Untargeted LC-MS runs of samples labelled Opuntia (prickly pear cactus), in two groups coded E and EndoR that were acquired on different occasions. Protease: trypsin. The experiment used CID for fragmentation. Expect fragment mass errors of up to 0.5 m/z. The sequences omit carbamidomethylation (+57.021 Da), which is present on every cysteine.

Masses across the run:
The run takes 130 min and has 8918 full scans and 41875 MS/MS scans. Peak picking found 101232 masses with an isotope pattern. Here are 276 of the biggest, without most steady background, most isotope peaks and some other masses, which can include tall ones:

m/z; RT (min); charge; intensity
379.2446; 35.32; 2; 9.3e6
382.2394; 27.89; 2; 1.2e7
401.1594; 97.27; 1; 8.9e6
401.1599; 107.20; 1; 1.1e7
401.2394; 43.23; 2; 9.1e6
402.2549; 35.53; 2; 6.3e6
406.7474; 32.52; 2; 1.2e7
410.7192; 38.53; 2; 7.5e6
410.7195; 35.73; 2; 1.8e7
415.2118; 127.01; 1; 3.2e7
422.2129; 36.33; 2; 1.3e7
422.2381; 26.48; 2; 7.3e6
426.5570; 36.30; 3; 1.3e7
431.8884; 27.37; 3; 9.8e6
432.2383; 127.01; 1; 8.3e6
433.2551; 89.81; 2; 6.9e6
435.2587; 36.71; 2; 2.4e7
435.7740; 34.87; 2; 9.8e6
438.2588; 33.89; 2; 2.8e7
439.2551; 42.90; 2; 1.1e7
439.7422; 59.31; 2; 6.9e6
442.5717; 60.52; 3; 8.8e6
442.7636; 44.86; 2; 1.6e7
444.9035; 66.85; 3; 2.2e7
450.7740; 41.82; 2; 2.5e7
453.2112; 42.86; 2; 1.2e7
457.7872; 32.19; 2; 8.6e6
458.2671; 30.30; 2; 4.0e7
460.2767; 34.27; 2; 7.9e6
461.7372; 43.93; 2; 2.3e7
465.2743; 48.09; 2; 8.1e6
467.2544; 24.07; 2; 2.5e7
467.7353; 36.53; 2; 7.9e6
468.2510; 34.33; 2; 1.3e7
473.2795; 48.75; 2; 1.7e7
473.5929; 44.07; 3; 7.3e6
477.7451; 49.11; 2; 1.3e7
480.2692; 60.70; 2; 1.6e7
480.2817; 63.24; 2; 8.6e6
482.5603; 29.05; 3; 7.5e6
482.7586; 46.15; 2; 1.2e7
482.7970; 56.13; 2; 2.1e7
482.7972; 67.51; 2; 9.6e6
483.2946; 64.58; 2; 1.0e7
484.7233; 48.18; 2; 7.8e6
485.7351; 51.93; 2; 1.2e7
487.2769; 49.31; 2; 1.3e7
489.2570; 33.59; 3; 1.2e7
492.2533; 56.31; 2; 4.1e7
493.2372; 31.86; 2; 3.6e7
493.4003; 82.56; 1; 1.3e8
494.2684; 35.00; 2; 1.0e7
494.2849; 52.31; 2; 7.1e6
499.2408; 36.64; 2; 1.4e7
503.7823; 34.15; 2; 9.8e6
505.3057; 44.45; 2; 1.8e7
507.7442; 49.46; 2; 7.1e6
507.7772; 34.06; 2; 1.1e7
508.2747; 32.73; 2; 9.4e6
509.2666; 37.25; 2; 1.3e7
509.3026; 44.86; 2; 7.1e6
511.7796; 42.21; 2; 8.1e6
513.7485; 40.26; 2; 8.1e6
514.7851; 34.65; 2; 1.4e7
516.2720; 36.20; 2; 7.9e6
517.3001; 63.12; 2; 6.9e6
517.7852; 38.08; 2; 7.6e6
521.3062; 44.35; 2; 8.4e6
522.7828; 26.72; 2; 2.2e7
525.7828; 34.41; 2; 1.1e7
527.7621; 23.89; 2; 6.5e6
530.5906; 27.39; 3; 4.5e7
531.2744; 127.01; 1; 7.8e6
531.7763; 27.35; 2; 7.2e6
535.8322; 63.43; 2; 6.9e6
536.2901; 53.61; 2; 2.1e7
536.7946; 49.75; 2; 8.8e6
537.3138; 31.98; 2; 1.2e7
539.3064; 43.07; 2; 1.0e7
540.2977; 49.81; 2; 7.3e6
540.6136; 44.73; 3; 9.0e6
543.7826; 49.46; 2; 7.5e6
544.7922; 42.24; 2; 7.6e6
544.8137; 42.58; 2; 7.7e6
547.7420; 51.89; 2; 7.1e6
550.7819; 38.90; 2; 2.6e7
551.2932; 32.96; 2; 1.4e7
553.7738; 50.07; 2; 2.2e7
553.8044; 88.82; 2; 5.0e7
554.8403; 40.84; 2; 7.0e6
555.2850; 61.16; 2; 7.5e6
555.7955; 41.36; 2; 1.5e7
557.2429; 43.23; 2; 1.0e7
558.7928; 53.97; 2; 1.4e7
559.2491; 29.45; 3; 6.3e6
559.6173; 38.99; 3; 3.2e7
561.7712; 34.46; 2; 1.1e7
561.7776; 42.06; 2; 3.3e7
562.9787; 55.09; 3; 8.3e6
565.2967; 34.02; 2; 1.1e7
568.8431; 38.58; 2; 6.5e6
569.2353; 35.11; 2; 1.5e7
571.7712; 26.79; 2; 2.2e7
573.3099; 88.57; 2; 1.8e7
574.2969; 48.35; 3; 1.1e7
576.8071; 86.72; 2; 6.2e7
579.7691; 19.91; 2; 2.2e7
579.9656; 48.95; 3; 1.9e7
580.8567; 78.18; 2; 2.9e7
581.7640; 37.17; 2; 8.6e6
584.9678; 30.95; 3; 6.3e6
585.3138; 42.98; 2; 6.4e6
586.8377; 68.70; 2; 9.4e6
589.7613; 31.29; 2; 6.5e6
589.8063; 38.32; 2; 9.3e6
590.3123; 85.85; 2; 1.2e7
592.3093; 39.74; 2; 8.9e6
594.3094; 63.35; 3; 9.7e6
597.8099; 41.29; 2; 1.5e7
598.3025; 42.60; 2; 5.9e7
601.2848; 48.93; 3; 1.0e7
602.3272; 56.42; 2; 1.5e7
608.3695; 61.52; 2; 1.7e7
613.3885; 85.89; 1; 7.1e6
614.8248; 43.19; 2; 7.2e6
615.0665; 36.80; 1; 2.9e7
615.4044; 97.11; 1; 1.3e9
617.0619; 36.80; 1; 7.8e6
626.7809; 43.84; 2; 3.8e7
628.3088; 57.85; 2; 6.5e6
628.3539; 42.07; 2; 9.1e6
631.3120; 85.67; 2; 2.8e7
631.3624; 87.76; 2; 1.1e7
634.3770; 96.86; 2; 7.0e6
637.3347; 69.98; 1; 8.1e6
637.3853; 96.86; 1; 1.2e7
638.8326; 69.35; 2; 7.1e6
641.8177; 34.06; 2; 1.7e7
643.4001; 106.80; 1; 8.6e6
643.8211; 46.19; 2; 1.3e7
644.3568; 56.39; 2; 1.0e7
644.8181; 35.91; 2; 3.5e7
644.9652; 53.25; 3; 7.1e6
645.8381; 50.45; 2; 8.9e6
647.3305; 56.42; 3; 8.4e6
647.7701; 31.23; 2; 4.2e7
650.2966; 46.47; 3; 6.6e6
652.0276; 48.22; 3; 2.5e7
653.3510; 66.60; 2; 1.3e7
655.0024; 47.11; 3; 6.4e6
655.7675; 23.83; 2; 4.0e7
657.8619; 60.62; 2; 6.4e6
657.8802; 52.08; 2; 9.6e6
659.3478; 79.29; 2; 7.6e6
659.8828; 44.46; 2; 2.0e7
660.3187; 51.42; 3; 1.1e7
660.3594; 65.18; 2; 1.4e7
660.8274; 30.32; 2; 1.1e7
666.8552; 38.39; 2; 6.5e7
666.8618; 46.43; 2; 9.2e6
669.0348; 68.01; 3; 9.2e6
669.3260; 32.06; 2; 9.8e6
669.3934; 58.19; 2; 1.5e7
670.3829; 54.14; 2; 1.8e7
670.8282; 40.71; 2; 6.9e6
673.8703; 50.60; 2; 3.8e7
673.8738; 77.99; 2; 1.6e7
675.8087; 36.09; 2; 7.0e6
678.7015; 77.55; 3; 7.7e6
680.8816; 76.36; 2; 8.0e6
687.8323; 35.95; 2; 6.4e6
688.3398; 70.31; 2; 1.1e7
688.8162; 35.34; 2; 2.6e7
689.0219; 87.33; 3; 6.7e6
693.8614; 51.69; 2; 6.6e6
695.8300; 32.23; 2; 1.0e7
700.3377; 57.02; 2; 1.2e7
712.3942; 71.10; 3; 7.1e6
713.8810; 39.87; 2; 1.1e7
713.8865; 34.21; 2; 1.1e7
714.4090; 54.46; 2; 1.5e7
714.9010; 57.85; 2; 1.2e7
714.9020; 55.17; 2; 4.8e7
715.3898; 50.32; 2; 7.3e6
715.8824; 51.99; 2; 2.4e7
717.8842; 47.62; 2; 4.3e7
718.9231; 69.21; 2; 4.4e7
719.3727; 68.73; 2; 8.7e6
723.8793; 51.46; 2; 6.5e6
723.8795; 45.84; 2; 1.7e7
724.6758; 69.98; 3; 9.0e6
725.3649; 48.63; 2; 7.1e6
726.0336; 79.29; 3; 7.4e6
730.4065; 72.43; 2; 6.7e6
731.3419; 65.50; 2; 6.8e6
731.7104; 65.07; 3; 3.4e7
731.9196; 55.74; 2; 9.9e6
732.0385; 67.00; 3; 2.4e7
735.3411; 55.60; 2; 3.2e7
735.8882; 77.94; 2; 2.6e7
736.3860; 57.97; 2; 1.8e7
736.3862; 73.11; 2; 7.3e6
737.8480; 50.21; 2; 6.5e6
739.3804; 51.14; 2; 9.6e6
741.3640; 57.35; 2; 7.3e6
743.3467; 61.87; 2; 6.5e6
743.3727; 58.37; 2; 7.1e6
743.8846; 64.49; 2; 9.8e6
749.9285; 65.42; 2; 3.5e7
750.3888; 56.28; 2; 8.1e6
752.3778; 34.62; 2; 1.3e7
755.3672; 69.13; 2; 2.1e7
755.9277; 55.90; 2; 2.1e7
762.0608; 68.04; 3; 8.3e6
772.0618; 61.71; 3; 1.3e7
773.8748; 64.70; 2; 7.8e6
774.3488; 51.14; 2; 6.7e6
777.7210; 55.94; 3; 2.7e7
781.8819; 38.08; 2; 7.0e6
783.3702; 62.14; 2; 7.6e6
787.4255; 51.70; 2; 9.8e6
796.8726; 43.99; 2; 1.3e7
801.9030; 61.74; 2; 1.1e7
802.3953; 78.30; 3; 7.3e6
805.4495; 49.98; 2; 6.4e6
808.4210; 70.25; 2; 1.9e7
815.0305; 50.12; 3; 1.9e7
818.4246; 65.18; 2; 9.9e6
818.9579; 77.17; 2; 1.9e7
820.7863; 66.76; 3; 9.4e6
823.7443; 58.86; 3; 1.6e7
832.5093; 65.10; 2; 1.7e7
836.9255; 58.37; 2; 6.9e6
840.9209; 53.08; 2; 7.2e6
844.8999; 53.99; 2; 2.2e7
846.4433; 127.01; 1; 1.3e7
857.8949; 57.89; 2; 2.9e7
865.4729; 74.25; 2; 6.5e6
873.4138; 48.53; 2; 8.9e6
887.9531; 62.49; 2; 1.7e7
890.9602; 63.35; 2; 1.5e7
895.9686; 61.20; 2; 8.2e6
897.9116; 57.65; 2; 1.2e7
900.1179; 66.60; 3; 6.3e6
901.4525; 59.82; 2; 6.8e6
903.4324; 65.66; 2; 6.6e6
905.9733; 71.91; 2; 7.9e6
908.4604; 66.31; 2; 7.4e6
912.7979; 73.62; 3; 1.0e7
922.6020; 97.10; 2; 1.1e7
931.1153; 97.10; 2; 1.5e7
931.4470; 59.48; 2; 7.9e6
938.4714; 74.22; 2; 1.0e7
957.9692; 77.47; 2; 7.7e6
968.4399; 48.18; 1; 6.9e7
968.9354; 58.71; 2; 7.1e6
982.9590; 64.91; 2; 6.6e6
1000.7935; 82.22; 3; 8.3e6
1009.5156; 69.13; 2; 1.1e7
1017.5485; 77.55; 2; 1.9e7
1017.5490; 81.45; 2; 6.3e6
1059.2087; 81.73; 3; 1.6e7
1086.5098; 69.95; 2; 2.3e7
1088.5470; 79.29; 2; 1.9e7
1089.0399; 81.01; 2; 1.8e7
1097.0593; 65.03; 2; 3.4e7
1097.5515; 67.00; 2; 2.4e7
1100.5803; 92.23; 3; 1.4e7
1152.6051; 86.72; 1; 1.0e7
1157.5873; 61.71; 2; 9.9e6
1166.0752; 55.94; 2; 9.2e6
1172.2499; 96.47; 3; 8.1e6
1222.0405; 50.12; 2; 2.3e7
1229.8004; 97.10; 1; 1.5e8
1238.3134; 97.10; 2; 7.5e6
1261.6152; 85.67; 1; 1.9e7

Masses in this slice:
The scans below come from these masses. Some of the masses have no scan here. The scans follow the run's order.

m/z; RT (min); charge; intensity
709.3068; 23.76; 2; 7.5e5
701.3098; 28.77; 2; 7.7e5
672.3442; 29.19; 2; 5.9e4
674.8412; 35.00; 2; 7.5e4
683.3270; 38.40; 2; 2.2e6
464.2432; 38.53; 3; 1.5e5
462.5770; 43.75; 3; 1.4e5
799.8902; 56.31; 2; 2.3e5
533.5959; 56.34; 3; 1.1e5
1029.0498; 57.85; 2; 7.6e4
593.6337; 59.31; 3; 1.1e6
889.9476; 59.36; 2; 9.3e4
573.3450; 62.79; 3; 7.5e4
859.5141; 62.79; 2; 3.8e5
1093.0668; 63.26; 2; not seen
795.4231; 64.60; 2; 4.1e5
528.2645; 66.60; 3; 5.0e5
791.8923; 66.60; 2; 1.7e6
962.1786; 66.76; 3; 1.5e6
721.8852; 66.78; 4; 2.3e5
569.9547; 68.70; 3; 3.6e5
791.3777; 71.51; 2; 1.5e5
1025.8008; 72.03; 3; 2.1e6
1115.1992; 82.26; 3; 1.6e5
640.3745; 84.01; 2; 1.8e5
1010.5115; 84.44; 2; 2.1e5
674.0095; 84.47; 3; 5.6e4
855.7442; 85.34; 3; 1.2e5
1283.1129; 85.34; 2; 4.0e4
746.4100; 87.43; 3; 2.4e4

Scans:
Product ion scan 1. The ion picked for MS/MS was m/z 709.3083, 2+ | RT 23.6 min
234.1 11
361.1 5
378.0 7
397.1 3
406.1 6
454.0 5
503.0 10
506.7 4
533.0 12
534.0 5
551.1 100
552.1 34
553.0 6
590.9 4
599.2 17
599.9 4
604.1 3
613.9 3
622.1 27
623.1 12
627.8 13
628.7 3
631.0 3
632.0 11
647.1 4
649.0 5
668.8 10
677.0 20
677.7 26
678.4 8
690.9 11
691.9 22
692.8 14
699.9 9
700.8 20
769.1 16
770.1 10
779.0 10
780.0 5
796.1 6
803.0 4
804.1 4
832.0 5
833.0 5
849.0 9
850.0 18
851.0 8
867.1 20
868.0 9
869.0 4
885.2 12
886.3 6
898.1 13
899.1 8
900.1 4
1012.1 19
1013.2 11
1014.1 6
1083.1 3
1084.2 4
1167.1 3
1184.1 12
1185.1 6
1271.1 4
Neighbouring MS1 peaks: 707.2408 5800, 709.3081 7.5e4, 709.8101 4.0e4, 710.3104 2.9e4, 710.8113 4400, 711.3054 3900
Peak identities:
m/z 234.1: y2+
m/z 378.0: a5+
m/z 397.1: y3+
m/z 406.1: b5+
m/z 454.0: y4+
m/z 503.0: b6-NH3+
m/z 506.7: y9++
m/z 533.0: y5-H2O+ or y10-H2O++
m/z 551.1: y5+
m/z 552.1: y5+ 13C
m/z 599.2: y12++
m/z 604.1: y6-H2O+
m/z 622.1: y6+
m/z 623.1: y6+ 13C
m/z 627.8: y13++
m/z 631.0: b7-H2O+
m/z 632.0: b7-NH3+
m/z 649.0: b7+
m/z 769.1: y7+
m/z 779.0: b8-NH3+
m/z 780.0: b8-NH3+ 13C
m/z 796.1: b8+
m/z 850.0: b9-NH3+
m/z 851.0: b9-NH3+ 13C
m/z 867.1: b9+
m/z 868.0: b9+ 13C
m/z 898.1: y8+
m/z 899.1: y8+ 13C
m/z 1012.1: y9+
m/z 1013.2: y9+ 13C
m/z 1083.1: y10+
m/z 1184.1: b12+
m/z 1185.1: b12+ 13C
m/z 1271.1: b13+
First choice: YGGGANEM[Oxidation]APGYSK
Certainty: secure, 99%
Also possible: n/a

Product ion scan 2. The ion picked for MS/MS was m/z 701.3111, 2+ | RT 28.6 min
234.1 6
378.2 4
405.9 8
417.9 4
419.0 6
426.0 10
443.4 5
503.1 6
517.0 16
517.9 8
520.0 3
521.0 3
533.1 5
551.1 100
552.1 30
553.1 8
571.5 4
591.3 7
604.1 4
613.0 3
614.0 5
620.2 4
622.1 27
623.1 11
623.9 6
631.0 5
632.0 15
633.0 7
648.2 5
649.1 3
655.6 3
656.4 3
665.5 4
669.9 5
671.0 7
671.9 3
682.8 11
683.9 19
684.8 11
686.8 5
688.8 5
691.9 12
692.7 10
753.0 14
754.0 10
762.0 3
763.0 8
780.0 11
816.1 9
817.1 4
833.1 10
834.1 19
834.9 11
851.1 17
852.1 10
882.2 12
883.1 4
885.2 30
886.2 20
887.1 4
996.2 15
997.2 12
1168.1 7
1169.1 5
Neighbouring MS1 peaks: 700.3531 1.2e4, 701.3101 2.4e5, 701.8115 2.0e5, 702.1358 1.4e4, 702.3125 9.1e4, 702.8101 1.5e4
Compared with scan 1, the neutral mass is about 15.99 Da lighter. Shared peaks include scan 1's b5+, y2+, y5+ and y6+. Shifted by that mass: that scan's b8+ to 780.0, b9+ to 851.1, b12+ to 1168.1, y7+ to 753.0, y8+ to 882.2.
Peak identities:
m/z 234.1: y2+
m/z 405.9: b5+
m/z 503.1: b6-NH3+
m/z 520.0: b6+
m/z 533.1: y5-H2O+
m/z 551.1: y5+
m/z 552.1: y5+ 13C
m/z 604.1: y6-H2O+
m/z 622.1: y6+
m/z 623.1: y6+ 13C
m/z 631.0: b7-H2O+
m/z 632.0: b7-NH3+
m/z 633.0: b7-NH3+ 13C
m/z 691.9: p-H2O++
m/z 753.0: y7+
m/z 762.0: b8-H2O+
m/z 763.0: b8-NH3+
m/z 780.0: b8+
m/z 833.1: b9-H2O+
m/z 834.1: b9-NH3+
m/z 834.9: b9-NH3+ 13C
m/z 851.1: b9+
m/z 852.1: b9+ 13C
m/z 882.2: y8+
m/z 883.1: y8+ 13C
m/z 996.2: y9+
m/z 997.2: y9+ 13C
m/z 1168.1: b12+
m/z 1169.1: b12+ 13C
First choice: YGGGANEMAPGYSK
Certainty: secure, 99%
Also possible: n/a

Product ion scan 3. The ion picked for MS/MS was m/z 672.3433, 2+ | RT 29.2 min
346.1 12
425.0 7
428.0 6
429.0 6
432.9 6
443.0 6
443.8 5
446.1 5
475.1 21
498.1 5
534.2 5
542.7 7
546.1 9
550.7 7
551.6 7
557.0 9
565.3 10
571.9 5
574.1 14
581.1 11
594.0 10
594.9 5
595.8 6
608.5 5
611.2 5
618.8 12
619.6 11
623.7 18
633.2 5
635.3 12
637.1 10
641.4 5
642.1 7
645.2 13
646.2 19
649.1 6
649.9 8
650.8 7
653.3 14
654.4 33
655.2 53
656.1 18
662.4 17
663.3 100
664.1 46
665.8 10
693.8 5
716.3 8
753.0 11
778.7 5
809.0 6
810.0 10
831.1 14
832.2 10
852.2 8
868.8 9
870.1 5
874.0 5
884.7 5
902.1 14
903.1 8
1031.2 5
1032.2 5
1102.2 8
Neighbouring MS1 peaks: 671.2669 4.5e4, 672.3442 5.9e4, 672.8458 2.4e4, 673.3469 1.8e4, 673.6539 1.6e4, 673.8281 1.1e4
Peak identities:
m/z 346.1: y3+
m/z 425.0: b4-NH3+
m/z 475.1: y4+
m/z 574.1: y5+
m/z 611.2: b6-NH3+
m/z 645.2: y6+
m/z 663.3: p-H2O++
m/z 716.3: y7+
m/z 831.1: y8+
m/z 852.2: b9-NH3+
m/z 902.1: y9+
m/z 903.1: y9+ 13C
m/z 1031.2: y10+
m/z 1102.2: y11+
First choice: QLAEADAAVEAQK
Certainty: secure, 99%
Also possible: n/a

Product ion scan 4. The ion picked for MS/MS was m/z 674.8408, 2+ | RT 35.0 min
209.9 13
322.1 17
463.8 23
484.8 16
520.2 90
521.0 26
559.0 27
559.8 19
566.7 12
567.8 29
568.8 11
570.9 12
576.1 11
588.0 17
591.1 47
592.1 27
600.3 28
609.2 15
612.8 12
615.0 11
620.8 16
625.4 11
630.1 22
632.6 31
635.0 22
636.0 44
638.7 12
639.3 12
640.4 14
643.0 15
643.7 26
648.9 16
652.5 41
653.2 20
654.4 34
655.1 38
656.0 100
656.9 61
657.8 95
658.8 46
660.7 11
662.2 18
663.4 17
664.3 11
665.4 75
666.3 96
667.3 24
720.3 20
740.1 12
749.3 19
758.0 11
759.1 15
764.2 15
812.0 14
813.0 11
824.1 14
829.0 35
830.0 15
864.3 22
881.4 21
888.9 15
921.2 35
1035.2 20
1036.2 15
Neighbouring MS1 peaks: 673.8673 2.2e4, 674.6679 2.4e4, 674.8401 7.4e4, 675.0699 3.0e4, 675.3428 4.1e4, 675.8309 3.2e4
Peak identities:
m/z 484.8: b5+
m/z 520.2: y4+
m/z 521.0: y4+ 13C
m/z 567.8: y11++
m/z 591.1: y5+
m/z 662.2: y6+
m/z 665.4: p-H2O++
m/z 740.1: b8-H2O+
m/z 749.3: y7+
m/z 758.0: b8+
m/z 829.0: b9+
m/z 830.0: b9+ 13C
m/z 864.3: y8+
m/z 921.2: y9+
m/z 1035.2: y10+
m/z 1036.2: y10+ 13C
First choice: VDVNGDSAAPIYK
Certainty: secure, 99%
Also possible: n/a

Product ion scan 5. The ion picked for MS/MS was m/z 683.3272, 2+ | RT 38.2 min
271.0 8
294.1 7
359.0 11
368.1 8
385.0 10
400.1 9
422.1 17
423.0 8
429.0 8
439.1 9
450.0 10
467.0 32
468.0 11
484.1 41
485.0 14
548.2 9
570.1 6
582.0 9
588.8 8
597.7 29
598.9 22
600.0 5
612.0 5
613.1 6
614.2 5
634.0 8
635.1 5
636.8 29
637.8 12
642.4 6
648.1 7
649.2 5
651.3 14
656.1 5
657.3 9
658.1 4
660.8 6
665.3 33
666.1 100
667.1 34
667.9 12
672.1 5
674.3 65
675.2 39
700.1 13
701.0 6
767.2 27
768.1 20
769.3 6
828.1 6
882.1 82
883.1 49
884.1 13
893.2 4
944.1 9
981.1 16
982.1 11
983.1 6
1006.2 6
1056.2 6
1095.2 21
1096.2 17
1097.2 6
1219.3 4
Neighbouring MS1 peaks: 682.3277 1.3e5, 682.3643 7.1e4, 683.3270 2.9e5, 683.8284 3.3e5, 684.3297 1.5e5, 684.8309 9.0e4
Peak identities:
m/z 271.0: b3+
m/z 294.1: y2+
m/z 368.1: b4-NH3+
m/z 385.0: b4+
m/z 422.1: y4+
m/z 467.0: b5-NH3+
m/z 468.0: b5-NH3+ 13C
m/z 484.1: b5+
m/z 485.0: b5+ 13C
m/z 548.2: y10++
m/z 582.0: b6-NH3+
m/z 588.8: y11-H2O++
m/z 597.7: y11++
m/z 648.1: y6-H2O+
m/z 666.1: y6+
m/z 667.1: y6+ 13C
m/z 672.1: a7+
m/z 674.3: p-H2O++
m/z 700.1: b7+
m/z 701.0: b7+ 13C
m/z 767.2: y7+
m/z 882.1: y8+
m/z 883.1: y8+ 13C
m/z 944.1: b9+
m/z 981.1: y9+
m/z 982.1: y9+ 13C
m/z 1095.2: y10+
m/z 1096.2: y10+ 13C
m/z 1219.3: b12+
First choice: GNVNVDTPFGAM[Oxidation]K
Certainty: secure, 99%
Also possible: n/a

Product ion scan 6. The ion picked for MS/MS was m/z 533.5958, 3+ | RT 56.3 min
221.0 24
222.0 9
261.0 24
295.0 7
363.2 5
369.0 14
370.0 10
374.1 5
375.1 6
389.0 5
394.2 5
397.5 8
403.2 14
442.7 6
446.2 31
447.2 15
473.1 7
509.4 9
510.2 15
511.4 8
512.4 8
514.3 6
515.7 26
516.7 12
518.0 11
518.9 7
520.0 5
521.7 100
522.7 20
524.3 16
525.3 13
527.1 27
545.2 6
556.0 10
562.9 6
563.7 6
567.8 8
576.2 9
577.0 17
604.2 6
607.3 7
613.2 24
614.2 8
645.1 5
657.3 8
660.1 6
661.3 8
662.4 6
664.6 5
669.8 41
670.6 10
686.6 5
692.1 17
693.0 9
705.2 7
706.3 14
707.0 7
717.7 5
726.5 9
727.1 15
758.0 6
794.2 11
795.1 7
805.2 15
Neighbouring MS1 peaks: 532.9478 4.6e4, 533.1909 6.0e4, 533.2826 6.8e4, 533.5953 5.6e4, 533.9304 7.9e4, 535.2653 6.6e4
Peak identities:
m/z 261.0: y2+
m/z 374.1: y3+
m/z 403.2: b7++
m/z 446.2: b8++
m/z 473.1: y4+
m/z 613.2: b11++
m/z 669.8: b12++
m/z 692.1: b6+
m/z 693.0: b6+ 13C
m/z 794.2: y7+
m/z 795.1: y7+ 13C
m/z 805.2: b7+
First choice: QFSAEEISSM[Oxidation]VLNK
Certainty: secure, 99%
Also possible: n/a

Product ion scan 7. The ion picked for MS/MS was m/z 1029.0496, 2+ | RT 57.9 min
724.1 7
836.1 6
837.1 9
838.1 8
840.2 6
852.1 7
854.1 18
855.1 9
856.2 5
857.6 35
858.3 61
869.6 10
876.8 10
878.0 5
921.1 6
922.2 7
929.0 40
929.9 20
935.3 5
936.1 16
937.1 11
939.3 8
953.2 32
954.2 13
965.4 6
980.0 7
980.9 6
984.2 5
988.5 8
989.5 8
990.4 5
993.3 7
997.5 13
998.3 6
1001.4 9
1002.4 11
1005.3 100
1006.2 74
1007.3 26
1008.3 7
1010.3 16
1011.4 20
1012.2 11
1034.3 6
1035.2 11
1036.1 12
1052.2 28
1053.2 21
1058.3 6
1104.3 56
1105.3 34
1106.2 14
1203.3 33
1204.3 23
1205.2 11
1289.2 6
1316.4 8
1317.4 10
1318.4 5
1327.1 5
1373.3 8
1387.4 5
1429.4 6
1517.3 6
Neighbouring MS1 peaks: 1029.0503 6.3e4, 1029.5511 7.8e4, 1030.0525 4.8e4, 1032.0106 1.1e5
Peak identities:
m/z 724.1: b7-NH3+
m/z 836.1: b8-H2O+
m/z 837.1: b8-NH3+
m/z 854.1: b8+
m/z 855.1: b8+ 13C
m/z 929.0: y17++
m/z 935.3: b9-H2O+
m/z 936.1: b9-NH3+
m/z 937.1: b9-NH3+ 13C
m/z 953.2: b9+
m/z 954.2: b9+ 13C
m/z 1005.3: y9+
m/z 1006.2: y9+ 13C
m/z 1034.3: b10-H2O+
m/z 1035.2: b10-NH3+
m/z 1052.2: b10+
m/z 1053.2: b10+ 13C
m/z 1104.3: y10+
m/z 1105.3: y10+ 13C
m/z 1203.3: y11+
m/z 1204.3: y11+ 13C
m/z 1316.4: y12+
First choice: LSPENEAIVVPTQVNYVGK
Certainty: probable, 90%
Also possible: n/a

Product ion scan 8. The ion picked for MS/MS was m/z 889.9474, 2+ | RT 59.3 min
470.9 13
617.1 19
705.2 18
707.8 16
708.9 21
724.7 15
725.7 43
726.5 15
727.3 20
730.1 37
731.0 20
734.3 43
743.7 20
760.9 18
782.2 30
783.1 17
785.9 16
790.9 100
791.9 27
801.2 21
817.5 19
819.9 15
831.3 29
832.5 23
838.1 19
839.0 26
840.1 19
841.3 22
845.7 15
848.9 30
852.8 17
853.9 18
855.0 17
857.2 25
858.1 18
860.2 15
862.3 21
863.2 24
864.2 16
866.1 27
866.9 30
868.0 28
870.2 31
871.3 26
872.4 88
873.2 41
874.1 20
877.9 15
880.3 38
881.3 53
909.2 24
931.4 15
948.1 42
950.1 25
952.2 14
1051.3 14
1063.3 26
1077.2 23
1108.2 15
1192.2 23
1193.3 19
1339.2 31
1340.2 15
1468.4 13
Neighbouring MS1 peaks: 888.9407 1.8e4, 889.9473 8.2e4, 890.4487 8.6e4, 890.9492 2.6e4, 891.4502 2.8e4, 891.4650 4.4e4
Peak identities:
m/z 730.1: y6+
m/z 731.0: y6+ 13C
m/z 734.3: y12++
m/z 790.9: y13++
m/z 801.2: y7+
m/z 831.3: b7+
m/z 948.1: y8+
m/z 1063.3: y9+
m/z 1339.2: y11+
m/z 1340.2: y11+ 13C
m/z 1468.4: b13-NH3+
First choice: VVIQFEDFANHNAFK
Certainty: secure, 99%
Also possible: n/a

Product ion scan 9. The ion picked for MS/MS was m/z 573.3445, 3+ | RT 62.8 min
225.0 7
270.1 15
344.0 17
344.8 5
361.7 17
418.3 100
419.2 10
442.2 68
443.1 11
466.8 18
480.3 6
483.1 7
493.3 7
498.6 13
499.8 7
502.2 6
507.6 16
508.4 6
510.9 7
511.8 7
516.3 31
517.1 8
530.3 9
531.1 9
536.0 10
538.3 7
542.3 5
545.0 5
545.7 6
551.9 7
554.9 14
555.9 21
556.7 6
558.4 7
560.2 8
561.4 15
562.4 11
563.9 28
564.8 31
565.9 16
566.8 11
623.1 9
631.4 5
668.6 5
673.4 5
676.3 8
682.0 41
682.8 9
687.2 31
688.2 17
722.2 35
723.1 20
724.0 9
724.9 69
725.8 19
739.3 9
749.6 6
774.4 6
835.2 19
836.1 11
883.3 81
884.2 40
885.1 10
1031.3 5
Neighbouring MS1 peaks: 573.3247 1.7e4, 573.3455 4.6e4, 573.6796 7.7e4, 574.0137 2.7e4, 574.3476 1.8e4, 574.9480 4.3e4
Peak identities:
m/z 270.1: b3+
m/z 344.0: y7++
m/z 361.7: b8++
m/z 418.3: b9++
m/z 442.2: y9++
m/z 466.8: b10++
m/z 498.6: y10++
m/z 516.3: b11++
m/z 555.9: b12-H2O++
m/z 564.8: b12++
m/z 623.1: b7+
m/z 676.3: y14++
m/z 687.2: y7+
m/z 688.2: y7+ 13C
m/z 722.2: b8+
m/z 723.1: b8+ 13C
m/z 724.9: y15++
m/z 774.4: y16++
m/z 835.2: b9+
m/z 836.1: b9+ 13C
m/z 883.3: y9+
m/z 884.2: y9+ 13C
m/z 1031.3: b11+
First choice: VAVPAGQVLPVPSGVSLK
Certainty: probable, 90%
Also possible: n/a

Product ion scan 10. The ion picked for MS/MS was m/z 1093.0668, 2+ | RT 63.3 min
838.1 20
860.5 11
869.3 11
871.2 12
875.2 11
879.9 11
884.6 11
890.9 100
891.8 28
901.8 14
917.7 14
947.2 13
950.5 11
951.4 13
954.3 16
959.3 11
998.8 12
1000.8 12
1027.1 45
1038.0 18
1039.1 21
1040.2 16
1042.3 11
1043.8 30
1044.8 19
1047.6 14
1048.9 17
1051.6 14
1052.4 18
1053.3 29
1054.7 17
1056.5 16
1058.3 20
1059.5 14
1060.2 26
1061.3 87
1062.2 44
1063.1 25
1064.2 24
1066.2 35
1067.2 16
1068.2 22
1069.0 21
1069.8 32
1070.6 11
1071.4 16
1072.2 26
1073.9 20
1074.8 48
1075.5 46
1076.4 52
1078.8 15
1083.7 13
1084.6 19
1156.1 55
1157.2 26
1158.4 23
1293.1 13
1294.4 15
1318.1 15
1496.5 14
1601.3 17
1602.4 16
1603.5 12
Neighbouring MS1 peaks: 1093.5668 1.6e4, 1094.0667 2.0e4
Peak identities:
m/z 950.5: y18++
First choice: ALTNAIGNLNIHDAYADALSK
Certainty: probable, 90%
Also possible: n/a

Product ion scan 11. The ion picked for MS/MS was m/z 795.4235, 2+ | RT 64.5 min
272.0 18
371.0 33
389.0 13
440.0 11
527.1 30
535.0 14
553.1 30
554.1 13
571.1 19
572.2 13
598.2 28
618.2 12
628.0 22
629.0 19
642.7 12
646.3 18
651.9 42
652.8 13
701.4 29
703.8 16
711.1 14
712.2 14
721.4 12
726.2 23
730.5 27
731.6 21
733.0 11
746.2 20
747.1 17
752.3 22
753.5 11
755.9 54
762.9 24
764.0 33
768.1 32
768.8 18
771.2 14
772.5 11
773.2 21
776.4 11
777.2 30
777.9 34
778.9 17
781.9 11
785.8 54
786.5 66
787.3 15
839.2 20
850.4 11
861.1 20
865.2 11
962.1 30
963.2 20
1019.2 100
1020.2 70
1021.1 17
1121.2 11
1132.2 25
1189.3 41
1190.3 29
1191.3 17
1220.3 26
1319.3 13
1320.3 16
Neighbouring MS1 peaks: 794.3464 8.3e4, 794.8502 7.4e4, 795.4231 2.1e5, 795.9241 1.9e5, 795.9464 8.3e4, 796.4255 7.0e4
Peak identities:
m/z 389.0: y3+
m/z 440.0: b5-H2O+
m/z 553.1: b6-H2O+
m/z 554.1: b6-H2O+ 13C
m/z 571.1: b6+
m/z 628.0: b7+
m/z 651.9: y12++
m/z 711.1: b8-H2O+
m/z 746.2: y6+
m/z 786.5: p-H2O++
m/z 861.1: y7+
m/z 962.1: y8+
m/z 963.2: y8+ 13C
m/z 1019.2: y9+
m/z 1020.2: y9+ 13C
m/z 1132.2: y10+
m/z 1189.3: y11+
m/z 1190.3: y11+ 13C
First choice: TSVLGLGTDEDLLTR
Certainty: secure, 99%
Also possible: n/a

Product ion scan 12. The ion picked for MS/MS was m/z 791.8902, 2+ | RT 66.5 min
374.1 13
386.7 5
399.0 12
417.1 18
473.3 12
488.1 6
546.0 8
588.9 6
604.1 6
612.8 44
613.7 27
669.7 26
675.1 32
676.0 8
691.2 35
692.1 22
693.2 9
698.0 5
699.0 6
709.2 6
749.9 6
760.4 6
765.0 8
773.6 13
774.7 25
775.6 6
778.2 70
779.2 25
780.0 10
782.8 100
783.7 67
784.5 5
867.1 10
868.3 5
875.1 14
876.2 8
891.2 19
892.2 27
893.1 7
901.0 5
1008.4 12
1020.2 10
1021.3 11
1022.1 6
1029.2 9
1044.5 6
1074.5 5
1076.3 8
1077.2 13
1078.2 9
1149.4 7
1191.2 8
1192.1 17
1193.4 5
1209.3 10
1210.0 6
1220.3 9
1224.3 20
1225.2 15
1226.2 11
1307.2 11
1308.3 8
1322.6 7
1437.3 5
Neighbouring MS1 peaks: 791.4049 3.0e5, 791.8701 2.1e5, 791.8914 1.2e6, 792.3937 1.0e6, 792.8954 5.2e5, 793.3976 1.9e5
Compared with scan 6, the neutral mass is about 16.00 Da lighter. The peaks in common include scan 6's y3+ and y4+. Shifted by that mass: that scan's y7+ to 778.2.
Peak identities:
m/z 374.1: y3+
m/z 417.1: b4-NH3+
m/z 473.3: y4+
m/z 546.0: b5-NH3+
m/z 604.1: y5+
m/z 675.1: b6-NH3+
m/z 676.0: b6-NH3+ 13C
m/z 691.2: y6+
m/z 760.4: y7-H2O+
m/z 778.2: y7+
m/z 779.2: y7+ 13C
m/z 782.8: p-H2O++
m/z 875.1: b8-NH3+
m/z 876.2: b8-NH3+ 13C
m/z 891.2: y8+
m/z 892.2: b8+
m/z 893.1: b8+ 13C
m/z 1020.2: y9+
m/z 1149.4: y10+
m/z 1209.3: b11+
m/z 1220.3: y11+
m/z 1322.6: b12+
First choice: QFSAEEISSMVLNK
Certainty: secure, 99%
Also possible: n/a

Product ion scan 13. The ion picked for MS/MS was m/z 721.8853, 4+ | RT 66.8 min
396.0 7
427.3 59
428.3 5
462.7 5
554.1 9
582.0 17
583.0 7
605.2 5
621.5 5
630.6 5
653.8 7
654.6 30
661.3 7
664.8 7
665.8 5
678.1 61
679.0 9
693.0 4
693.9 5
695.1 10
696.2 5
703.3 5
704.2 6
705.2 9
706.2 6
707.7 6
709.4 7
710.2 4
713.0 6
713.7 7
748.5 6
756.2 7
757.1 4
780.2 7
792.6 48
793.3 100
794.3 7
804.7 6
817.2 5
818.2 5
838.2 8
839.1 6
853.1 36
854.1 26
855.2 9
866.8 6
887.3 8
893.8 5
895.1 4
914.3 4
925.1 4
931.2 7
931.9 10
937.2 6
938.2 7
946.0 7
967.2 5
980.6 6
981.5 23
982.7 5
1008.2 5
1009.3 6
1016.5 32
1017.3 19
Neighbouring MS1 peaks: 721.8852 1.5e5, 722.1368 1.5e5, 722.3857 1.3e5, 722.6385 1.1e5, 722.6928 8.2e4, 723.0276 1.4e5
Peak identities:
m/z 427.3: y8++
m/z 853.1: y8+
m/z 931.9: b17++
m/z 981.5: b18++
m/z 1016.5: b19++
First choice: AAVAWEPNKPLVIEDVEVAPPQAGEVR
Certainty: probable, 90%
Also possible: n/a

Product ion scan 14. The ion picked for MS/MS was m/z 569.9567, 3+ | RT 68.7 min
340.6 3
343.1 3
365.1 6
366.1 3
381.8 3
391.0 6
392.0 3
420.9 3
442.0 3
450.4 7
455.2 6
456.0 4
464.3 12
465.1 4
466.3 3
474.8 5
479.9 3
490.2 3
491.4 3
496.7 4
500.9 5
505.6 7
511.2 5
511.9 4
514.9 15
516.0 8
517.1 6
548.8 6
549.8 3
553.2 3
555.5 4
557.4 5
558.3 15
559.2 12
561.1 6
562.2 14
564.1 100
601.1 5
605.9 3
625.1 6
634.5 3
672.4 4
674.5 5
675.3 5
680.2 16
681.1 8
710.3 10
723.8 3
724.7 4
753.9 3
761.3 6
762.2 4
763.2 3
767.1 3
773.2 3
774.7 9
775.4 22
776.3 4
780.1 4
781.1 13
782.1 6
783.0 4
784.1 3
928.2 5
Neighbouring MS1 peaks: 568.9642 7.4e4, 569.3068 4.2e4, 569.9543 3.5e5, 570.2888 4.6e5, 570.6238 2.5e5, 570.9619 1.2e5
Peak identities:
m/z 365.1: y3+
m/z 464.3: b9++
m/z 514.9: b10++
m/z 562.2: b11-H2O++
m/z 564.1: p-H2O+++
m/z 680.2: y6+
m/z 681.1: y6+ 13C
m/z 775.4: y14++
m/z 780.1: b8+
m/z 781.1: y7+ or b15++
First choice: SAGLHGWAFTLSDFAK
Certainty: outside chance, 35%
Also possible: other [favoured, 65%]

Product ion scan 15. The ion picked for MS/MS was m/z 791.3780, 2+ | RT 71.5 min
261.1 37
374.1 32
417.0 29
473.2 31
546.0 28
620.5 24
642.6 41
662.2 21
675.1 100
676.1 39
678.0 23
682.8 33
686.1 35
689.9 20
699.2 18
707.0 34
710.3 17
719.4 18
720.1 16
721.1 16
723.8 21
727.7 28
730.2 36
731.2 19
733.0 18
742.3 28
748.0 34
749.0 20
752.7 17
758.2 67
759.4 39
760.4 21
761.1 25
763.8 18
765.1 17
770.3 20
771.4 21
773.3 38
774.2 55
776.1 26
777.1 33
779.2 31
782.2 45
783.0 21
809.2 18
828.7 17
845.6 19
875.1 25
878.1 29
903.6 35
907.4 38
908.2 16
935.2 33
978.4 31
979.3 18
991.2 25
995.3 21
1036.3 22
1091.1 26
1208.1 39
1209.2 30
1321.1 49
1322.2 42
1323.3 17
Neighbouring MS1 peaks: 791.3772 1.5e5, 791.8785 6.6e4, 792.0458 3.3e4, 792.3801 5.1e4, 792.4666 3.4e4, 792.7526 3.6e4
Against scan 6, this peptide measures about 17.02 Da lighter. Recurring here: scan 6's y2+, y3+ and y4+. Moved by the same mass: that scan's b6+ to 675.1.
Peak identities:
m/z 261.1: y2+
m/z 374.1: y3+
m/z 417.0: b4+
m/z 473.2: y4+
m/z 546.0: b5+
m/z 662.2: y12++
m/z 675.1: b6+
m/z 676.1: b6+ 13C
m/z 707.0: y6+
m/z 770.3: b7-H2O+
m/z 782.2: p-H2O++
m/z 875.1: b8+
m/z 907.4: y8+
m/z 908.2: y8+ 13C
m/z 1036.3: y9+
m/z 1091.1: b10-H2O+
First choice: [Gln->pyro-Glu]-QFSAEEISSM[Oxidation]VLNK
Certainty: secure, 99%
Also possible: n/a

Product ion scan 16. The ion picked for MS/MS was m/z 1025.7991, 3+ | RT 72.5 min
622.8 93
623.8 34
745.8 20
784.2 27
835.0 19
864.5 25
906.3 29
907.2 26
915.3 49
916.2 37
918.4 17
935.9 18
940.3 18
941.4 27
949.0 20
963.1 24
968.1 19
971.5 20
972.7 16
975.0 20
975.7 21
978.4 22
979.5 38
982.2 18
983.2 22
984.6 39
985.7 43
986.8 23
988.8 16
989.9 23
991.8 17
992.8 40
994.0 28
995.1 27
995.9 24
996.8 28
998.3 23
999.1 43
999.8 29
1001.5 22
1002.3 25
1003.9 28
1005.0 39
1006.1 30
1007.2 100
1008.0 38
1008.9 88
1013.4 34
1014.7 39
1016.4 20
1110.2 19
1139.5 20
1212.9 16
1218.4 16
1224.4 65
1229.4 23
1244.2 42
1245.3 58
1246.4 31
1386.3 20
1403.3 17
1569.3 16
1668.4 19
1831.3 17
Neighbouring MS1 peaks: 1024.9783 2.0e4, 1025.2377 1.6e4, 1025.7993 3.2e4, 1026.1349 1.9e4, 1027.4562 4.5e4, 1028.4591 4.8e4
Peak identities: none
First choice: no confident match

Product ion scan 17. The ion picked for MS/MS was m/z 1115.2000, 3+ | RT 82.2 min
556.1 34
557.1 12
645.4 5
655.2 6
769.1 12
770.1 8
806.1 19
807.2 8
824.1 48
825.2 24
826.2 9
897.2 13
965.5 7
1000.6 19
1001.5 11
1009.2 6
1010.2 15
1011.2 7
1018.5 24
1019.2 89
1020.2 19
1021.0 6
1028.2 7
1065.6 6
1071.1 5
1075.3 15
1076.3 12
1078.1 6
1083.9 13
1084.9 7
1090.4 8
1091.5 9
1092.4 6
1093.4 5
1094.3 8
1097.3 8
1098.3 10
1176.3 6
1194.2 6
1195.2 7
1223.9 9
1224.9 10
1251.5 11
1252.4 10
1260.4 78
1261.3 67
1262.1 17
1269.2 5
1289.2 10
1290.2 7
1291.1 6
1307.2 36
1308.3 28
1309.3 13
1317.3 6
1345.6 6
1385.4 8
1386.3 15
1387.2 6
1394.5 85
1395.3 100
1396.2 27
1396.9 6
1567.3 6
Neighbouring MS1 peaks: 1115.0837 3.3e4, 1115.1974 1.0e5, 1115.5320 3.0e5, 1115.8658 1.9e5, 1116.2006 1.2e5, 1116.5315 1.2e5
Peak identities:
m/z 556.1: y5+
m/z 557.1: y5+ 13C
m/z 655.2: y6+
m/z 769.1: y7+
m/z 770.1: y7+ 13C
m/z 806.1: b9-H2O+
m/z 807.2: b9-H2O+ 13C
m/z 824.1: b9+
m/z 825.2: b9+ 13C
m/z 897.2: y8+
m/z 1019.2: y17++
m/z 1028.2: y9+
m/z 1075.3: y18++ or b12-H2O+
m/z 1094.3: b21++
m/z 1176.3: b13-H2O+
m/z 1194.2: b13+
m/z 1223.9: b23++
m/z 1251.5: y22-H2O++
m/z 1260.4: y22++
m/z 1307.2: b14+
m/z 1308.3: b14+ 13C
m/z 1385.4: y12+
m/z 1394.5: b26++
First choice: APIGVGDTIPDGTLPYFDENDQMQNVSIHSL
Certainty: probable, 90%
Also possible: n/a

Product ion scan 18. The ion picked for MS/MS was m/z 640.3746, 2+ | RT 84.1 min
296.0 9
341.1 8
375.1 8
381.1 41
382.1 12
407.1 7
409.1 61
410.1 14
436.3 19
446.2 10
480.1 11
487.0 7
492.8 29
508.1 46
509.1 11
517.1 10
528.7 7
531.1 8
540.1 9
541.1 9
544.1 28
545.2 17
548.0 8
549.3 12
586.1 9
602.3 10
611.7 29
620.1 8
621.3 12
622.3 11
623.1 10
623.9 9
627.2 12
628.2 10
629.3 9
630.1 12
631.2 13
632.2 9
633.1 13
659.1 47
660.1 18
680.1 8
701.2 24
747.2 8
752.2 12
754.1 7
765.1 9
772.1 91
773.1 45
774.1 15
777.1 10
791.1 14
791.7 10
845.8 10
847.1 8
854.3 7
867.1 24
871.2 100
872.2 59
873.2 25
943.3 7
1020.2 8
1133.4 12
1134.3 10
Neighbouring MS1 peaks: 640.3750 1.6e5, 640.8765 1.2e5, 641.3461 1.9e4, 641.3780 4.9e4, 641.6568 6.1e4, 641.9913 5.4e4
Peak identities:
m/z 296.0: b3+
m/z 381.1: a4+
m/z 407.1: y3+
m/z 409.1: b4+
m/z 410.1: b4+ 13C
m/z 436.3: y7++
m/z 492.8: y8++
m/z 508.1: b5+
m/z 509.1: b5+ 13C
m/z 544.1: y4+
m/z 549.3: y9++
m/z 621.3: b6+
m/z 631.2: p-H2O++
m/z 659.1: y5+
m/z 660.1: y5+ 13C
m/z 754.1: y6-H2O+
m/z 772.1: y6+
m/z 773.1: y6+ 13C
m/z 854.3: y7-NH3+
m/z 871.2: y7+
m/z 872.2: y7+ 13C
m/z 1020.2: b9+
m/z 1133.4: b10+
m/z 1134.3: b10+ 13C
First choice: [Gln->pyro-Glu]-QALIVLDHFLK
Certainty: secure, 99%
Also possible: n/a

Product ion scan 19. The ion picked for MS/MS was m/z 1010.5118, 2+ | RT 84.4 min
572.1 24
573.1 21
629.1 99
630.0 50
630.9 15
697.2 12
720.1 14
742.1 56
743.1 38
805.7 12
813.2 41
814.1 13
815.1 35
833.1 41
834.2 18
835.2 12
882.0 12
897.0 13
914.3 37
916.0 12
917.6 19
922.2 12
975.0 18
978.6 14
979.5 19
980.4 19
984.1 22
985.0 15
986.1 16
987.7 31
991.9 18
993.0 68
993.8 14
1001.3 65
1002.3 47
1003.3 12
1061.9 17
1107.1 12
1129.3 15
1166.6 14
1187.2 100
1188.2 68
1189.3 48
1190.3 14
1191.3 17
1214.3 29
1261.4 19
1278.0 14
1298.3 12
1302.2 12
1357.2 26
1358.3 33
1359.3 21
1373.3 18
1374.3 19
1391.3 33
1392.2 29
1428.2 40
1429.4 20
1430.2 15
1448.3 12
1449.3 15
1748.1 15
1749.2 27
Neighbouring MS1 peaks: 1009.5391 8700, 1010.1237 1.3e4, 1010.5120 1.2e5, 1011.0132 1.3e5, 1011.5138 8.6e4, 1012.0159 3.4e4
Peak identities:
m/z 572.1: y5+
m/z 629.1: y6+
m/z 630.0: y6+ 13C
m/z 720.1: b7+
m/z 742.1: y7+
m/z 813.2: y8+
m/z 814.1: y8+ 13C
m/z 815.1: b8-H2O+ or y16++
m/z 833.1: b8+
m/z 834.2: b8+ 13C
m/z 914.3: y9+
m/z 1187.2: y11+
m/z 1188.2: y11+ 13C
m/z 1357.2: y13+
m/z 1373.3: b13-H2O+
m/z 1391.3: b13+
m/z 1392.2: b13+ 13C
m/z 1428.2: y14+
m/z 1448.3: b14+
First choice: YLDSLAGLWSTALGGNEPR
Certainty: secure, 99%
Also possible: n/a

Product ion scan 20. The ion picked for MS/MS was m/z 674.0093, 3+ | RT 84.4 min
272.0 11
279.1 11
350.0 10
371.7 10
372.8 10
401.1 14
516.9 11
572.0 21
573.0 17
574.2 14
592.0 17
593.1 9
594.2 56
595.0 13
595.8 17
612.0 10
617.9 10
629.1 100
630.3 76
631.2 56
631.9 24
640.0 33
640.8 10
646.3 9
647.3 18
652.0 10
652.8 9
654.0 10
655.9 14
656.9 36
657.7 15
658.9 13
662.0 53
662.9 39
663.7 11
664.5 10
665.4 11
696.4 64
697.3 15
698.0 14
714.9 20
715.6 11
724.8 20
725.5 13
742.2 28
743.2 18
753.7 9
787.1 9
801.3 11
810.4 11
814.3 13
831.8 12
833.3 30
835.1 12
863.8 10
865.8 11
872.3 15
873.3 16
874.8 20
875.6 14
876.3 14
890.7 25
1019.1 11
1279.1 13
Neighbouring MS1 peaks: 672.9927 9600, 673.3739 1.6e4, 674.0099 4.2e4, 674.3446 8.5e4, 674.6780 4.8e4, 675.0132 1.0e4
The same neutral mass as scan 19, in a different charge state and at about the same time. Shared peaks include that scan's b8+, y5+, y6+ and y7+.
Peak identities:
m/z 272.0: y2+
m/z 371.7: y7++
m/z 401.1: y3+
m/z 572.0: y5+
m/z 592.0: b5+
m/z 594.2: y11++
m/z 629.1: y6+
m/z 640.0: b12++
m/z 696.4: b13++
m/z 714.9: y14++
m/z 724.8: b14++
m/z 742.2: y7+
m/z 801.3: b16-H2O++
m/z 810.4: b16++
m/z 833.3: b8+
m/z 865.8: b17-H2O++
m/z 872.3: y17++
m/z 874.8: b17++
First choice: YLDSLAGLWSTALGGNEPR
Certainty: secure, 99%
Also possible: n/a

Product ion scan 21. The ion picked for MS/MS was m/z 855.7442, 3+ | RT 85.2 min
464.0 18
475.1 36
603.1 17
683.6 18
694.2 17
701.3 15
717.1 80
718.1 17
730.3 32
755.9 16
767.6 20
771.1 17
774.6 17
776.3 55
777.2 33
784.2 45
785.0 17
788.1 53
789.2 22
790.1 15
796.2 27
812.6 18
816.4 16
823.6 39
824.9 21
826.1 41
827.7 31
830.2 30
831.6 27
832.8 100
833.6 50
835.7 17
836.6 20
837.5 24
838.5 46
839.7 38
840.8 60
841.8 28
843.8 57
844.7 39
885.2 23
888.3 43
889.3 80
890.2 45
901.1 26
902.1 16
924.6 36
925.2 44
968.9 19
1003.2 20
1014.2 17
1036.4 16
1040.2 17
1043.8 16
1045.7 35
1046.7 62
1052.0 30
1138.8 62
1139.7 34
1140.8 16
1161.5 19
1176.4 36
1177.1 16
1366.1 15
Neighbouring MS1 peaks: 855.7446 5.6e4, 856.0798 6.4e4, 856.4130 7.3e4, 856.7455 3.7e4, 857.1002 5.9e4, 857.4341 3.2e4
Peak identities:
m/z 475.1: y3+
m/z 603.1: y4+
m/z 683.6: b13++
m/z 717.1: y5+
m/z 718.1: y5+ 13C
m/z 776.3: b14++
m/z 788.1: y6+
m/z 789.2: y6+ 13C
m/z 832.8: y13++ or b15++
m/z 889.3: b16++
m/z 901.1: y7+ or b9+
m/z 925.2: b17++
m/z 1014.2: y8+
m/z 1045.7: b19++
m/z 1138.8: b20++
First choice: LIGWGTSADGEDYWLLANQWNR
Certainty: probable, 90%
Also possible: n/a

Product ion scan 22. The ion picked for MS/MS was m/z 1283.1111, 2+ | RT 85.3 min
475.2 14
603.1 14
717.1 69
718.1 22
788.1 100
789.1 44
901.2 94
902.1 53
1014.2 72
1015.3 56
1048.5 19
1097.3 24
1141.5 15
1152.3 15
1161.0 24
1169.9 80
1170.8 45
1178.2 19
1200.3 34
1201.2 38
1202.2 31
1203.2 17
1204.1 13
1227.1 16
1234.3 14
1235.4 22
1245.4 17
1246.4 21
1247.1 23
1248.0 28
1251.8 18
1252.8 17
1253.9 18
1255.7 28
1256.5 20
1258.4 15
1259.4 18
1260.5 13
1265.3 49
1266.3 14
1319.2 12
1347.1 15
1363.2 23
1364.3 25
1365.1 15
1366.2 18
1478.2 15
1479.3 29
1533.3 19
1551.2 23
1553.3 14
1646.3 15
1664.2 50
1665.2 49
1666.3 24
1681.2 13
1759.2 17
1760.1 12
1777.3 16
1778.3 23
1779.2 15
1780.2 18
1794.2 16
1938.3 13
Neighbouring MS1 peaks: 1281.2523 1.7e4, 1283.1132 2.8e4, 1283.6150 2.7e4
The same neutral mass as scan 21, at another charge and at about the same time. Recurring here: scan 21's y4+, y5+, y6+ and y8+.
Peak identities:
m/z 603.1: y4+
m/z 717.1: y5+
m/z 718.1: y5+ 13C
m/z 788.1: y6+
m/z 789.1: y6+ 13C
m/z 901.2: y7+ or b9+
m/z 1014.2: y8+
m/z 1015.3: y8+ 13C
m/z 1141.5: y19++
m/z 1169.9: y20++
m/z 1200.3: y9+
First choice: LIGWGTSADGEDYWLLANQWNR
Certainty: secure, 99%
Also possible: n/a

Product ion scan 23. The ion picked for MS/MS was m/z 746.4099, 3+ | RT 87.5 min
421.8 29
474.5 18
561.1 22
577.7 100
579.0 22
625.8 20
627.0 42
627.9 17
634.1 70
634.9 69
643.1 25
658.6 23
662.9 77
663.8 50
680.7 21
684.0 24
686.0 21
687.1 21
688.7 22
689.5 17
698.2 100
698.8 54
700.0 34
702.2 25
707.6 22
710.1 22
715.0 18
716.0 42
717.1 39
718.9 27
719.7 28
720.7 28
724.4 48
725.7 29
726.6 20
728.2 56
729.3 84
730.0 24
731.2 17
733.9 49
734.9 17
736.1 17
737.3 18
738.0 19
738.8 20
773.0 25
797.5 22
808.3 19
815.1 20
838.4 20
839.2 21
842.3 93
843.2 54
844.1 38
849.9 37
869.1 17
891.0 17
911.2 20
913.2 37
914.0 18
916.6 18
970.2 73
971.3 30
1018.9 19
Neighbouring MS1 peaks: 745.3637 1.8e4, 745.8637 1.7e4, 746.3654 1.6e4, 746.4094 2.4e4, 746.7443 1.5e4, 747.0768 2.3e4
Peak identities:
m/z 561.1: y5+
m/z 577.7: b11++
m/z 634.1: b12++
m/z 643.1: b6+
m/z 662.9: b13++
m/z 698.2: b14++
m/z 842.3: y8+
m/z 843.2: y8+ 13C
m/z 891.0: y18++
m/z 913.2: y9+
m/z 970.2: y10+
m/z 971.3: y10+ 13C
First choice: QLNTDAGILEVLGAPLAGTDLR
Certainty: probable, 90%
Also possible: n/a

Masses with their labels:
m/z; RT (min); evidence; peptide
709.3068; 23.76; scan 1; YGGGANEM[Oxidation]APGYSK
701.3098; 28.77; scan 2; YGGGANEMAPGYSK
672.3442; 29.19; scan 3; QLAEADAAVEAQK
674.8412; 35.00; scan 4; VDVNGDSAAPIYK
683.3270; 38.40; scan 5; GNVNVDTPFGAM[Oxidation]K
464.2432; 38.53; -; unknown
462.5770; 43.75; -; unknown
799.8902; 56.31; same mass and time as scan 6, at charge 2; QFSAEEISSM[Oxidation]VLNK
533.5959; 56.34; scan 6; QFSAEEISSM[Oxidation]VLNK
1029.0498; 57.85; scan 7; LSPENEAIVVPTQVNYVGK
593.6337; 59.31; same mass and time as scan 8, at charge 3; VVIQFEDFANHNAFK
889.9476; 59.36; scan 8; VVIQFEDFANHNAFK
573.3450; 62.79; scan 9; VAVPAGQVLPVPSGVSLK
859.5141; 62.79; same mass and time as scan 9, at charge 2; VAVPAGQVLPVPSGVSLK
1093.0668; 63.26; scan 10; ALTNAIGNLNIHDAYADALSK
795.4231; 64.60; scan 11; TSVLGLGTDEDLLTR
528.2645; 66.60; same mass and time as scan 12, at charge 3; QFSAEEISSMVLNK
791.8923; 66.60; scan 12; QFSAEEISSMVLNK
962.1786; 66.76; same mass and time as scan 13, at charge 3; AAVAWEPNKPLVIEDVEVAPPQAGEVR
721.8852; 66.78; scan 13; AAVAWEPNKPLVIEDVEVAPPQAGEVR
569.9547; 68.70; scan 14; SAGLHGWAFTLSDFAK (only a guess)
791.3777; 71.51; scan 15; [Gln->pyro-Glu]-QFSAEEISSM[Oxidation]VLNK
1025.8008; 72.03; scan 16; unknown
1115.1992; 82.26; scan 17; APIGVGDTIPDGTLPYFDENDQMQNVSIHSL
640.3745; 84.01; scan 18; [Gln->pyro-Glu]-QALIVLDHFLK
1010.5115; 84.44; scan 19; YLDSLAGLWSTALGGNEPR
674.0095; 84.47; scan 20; YLDSLAGLWSTALGGNEPR
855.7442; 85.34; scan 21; LIGWGTSADGEDYWLLANQWNR
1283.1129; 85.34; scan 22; LIGWGTSADGEDYWLLANQWNR
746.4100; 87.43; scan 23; QLNTDAGILEVLGAPLAGTDLR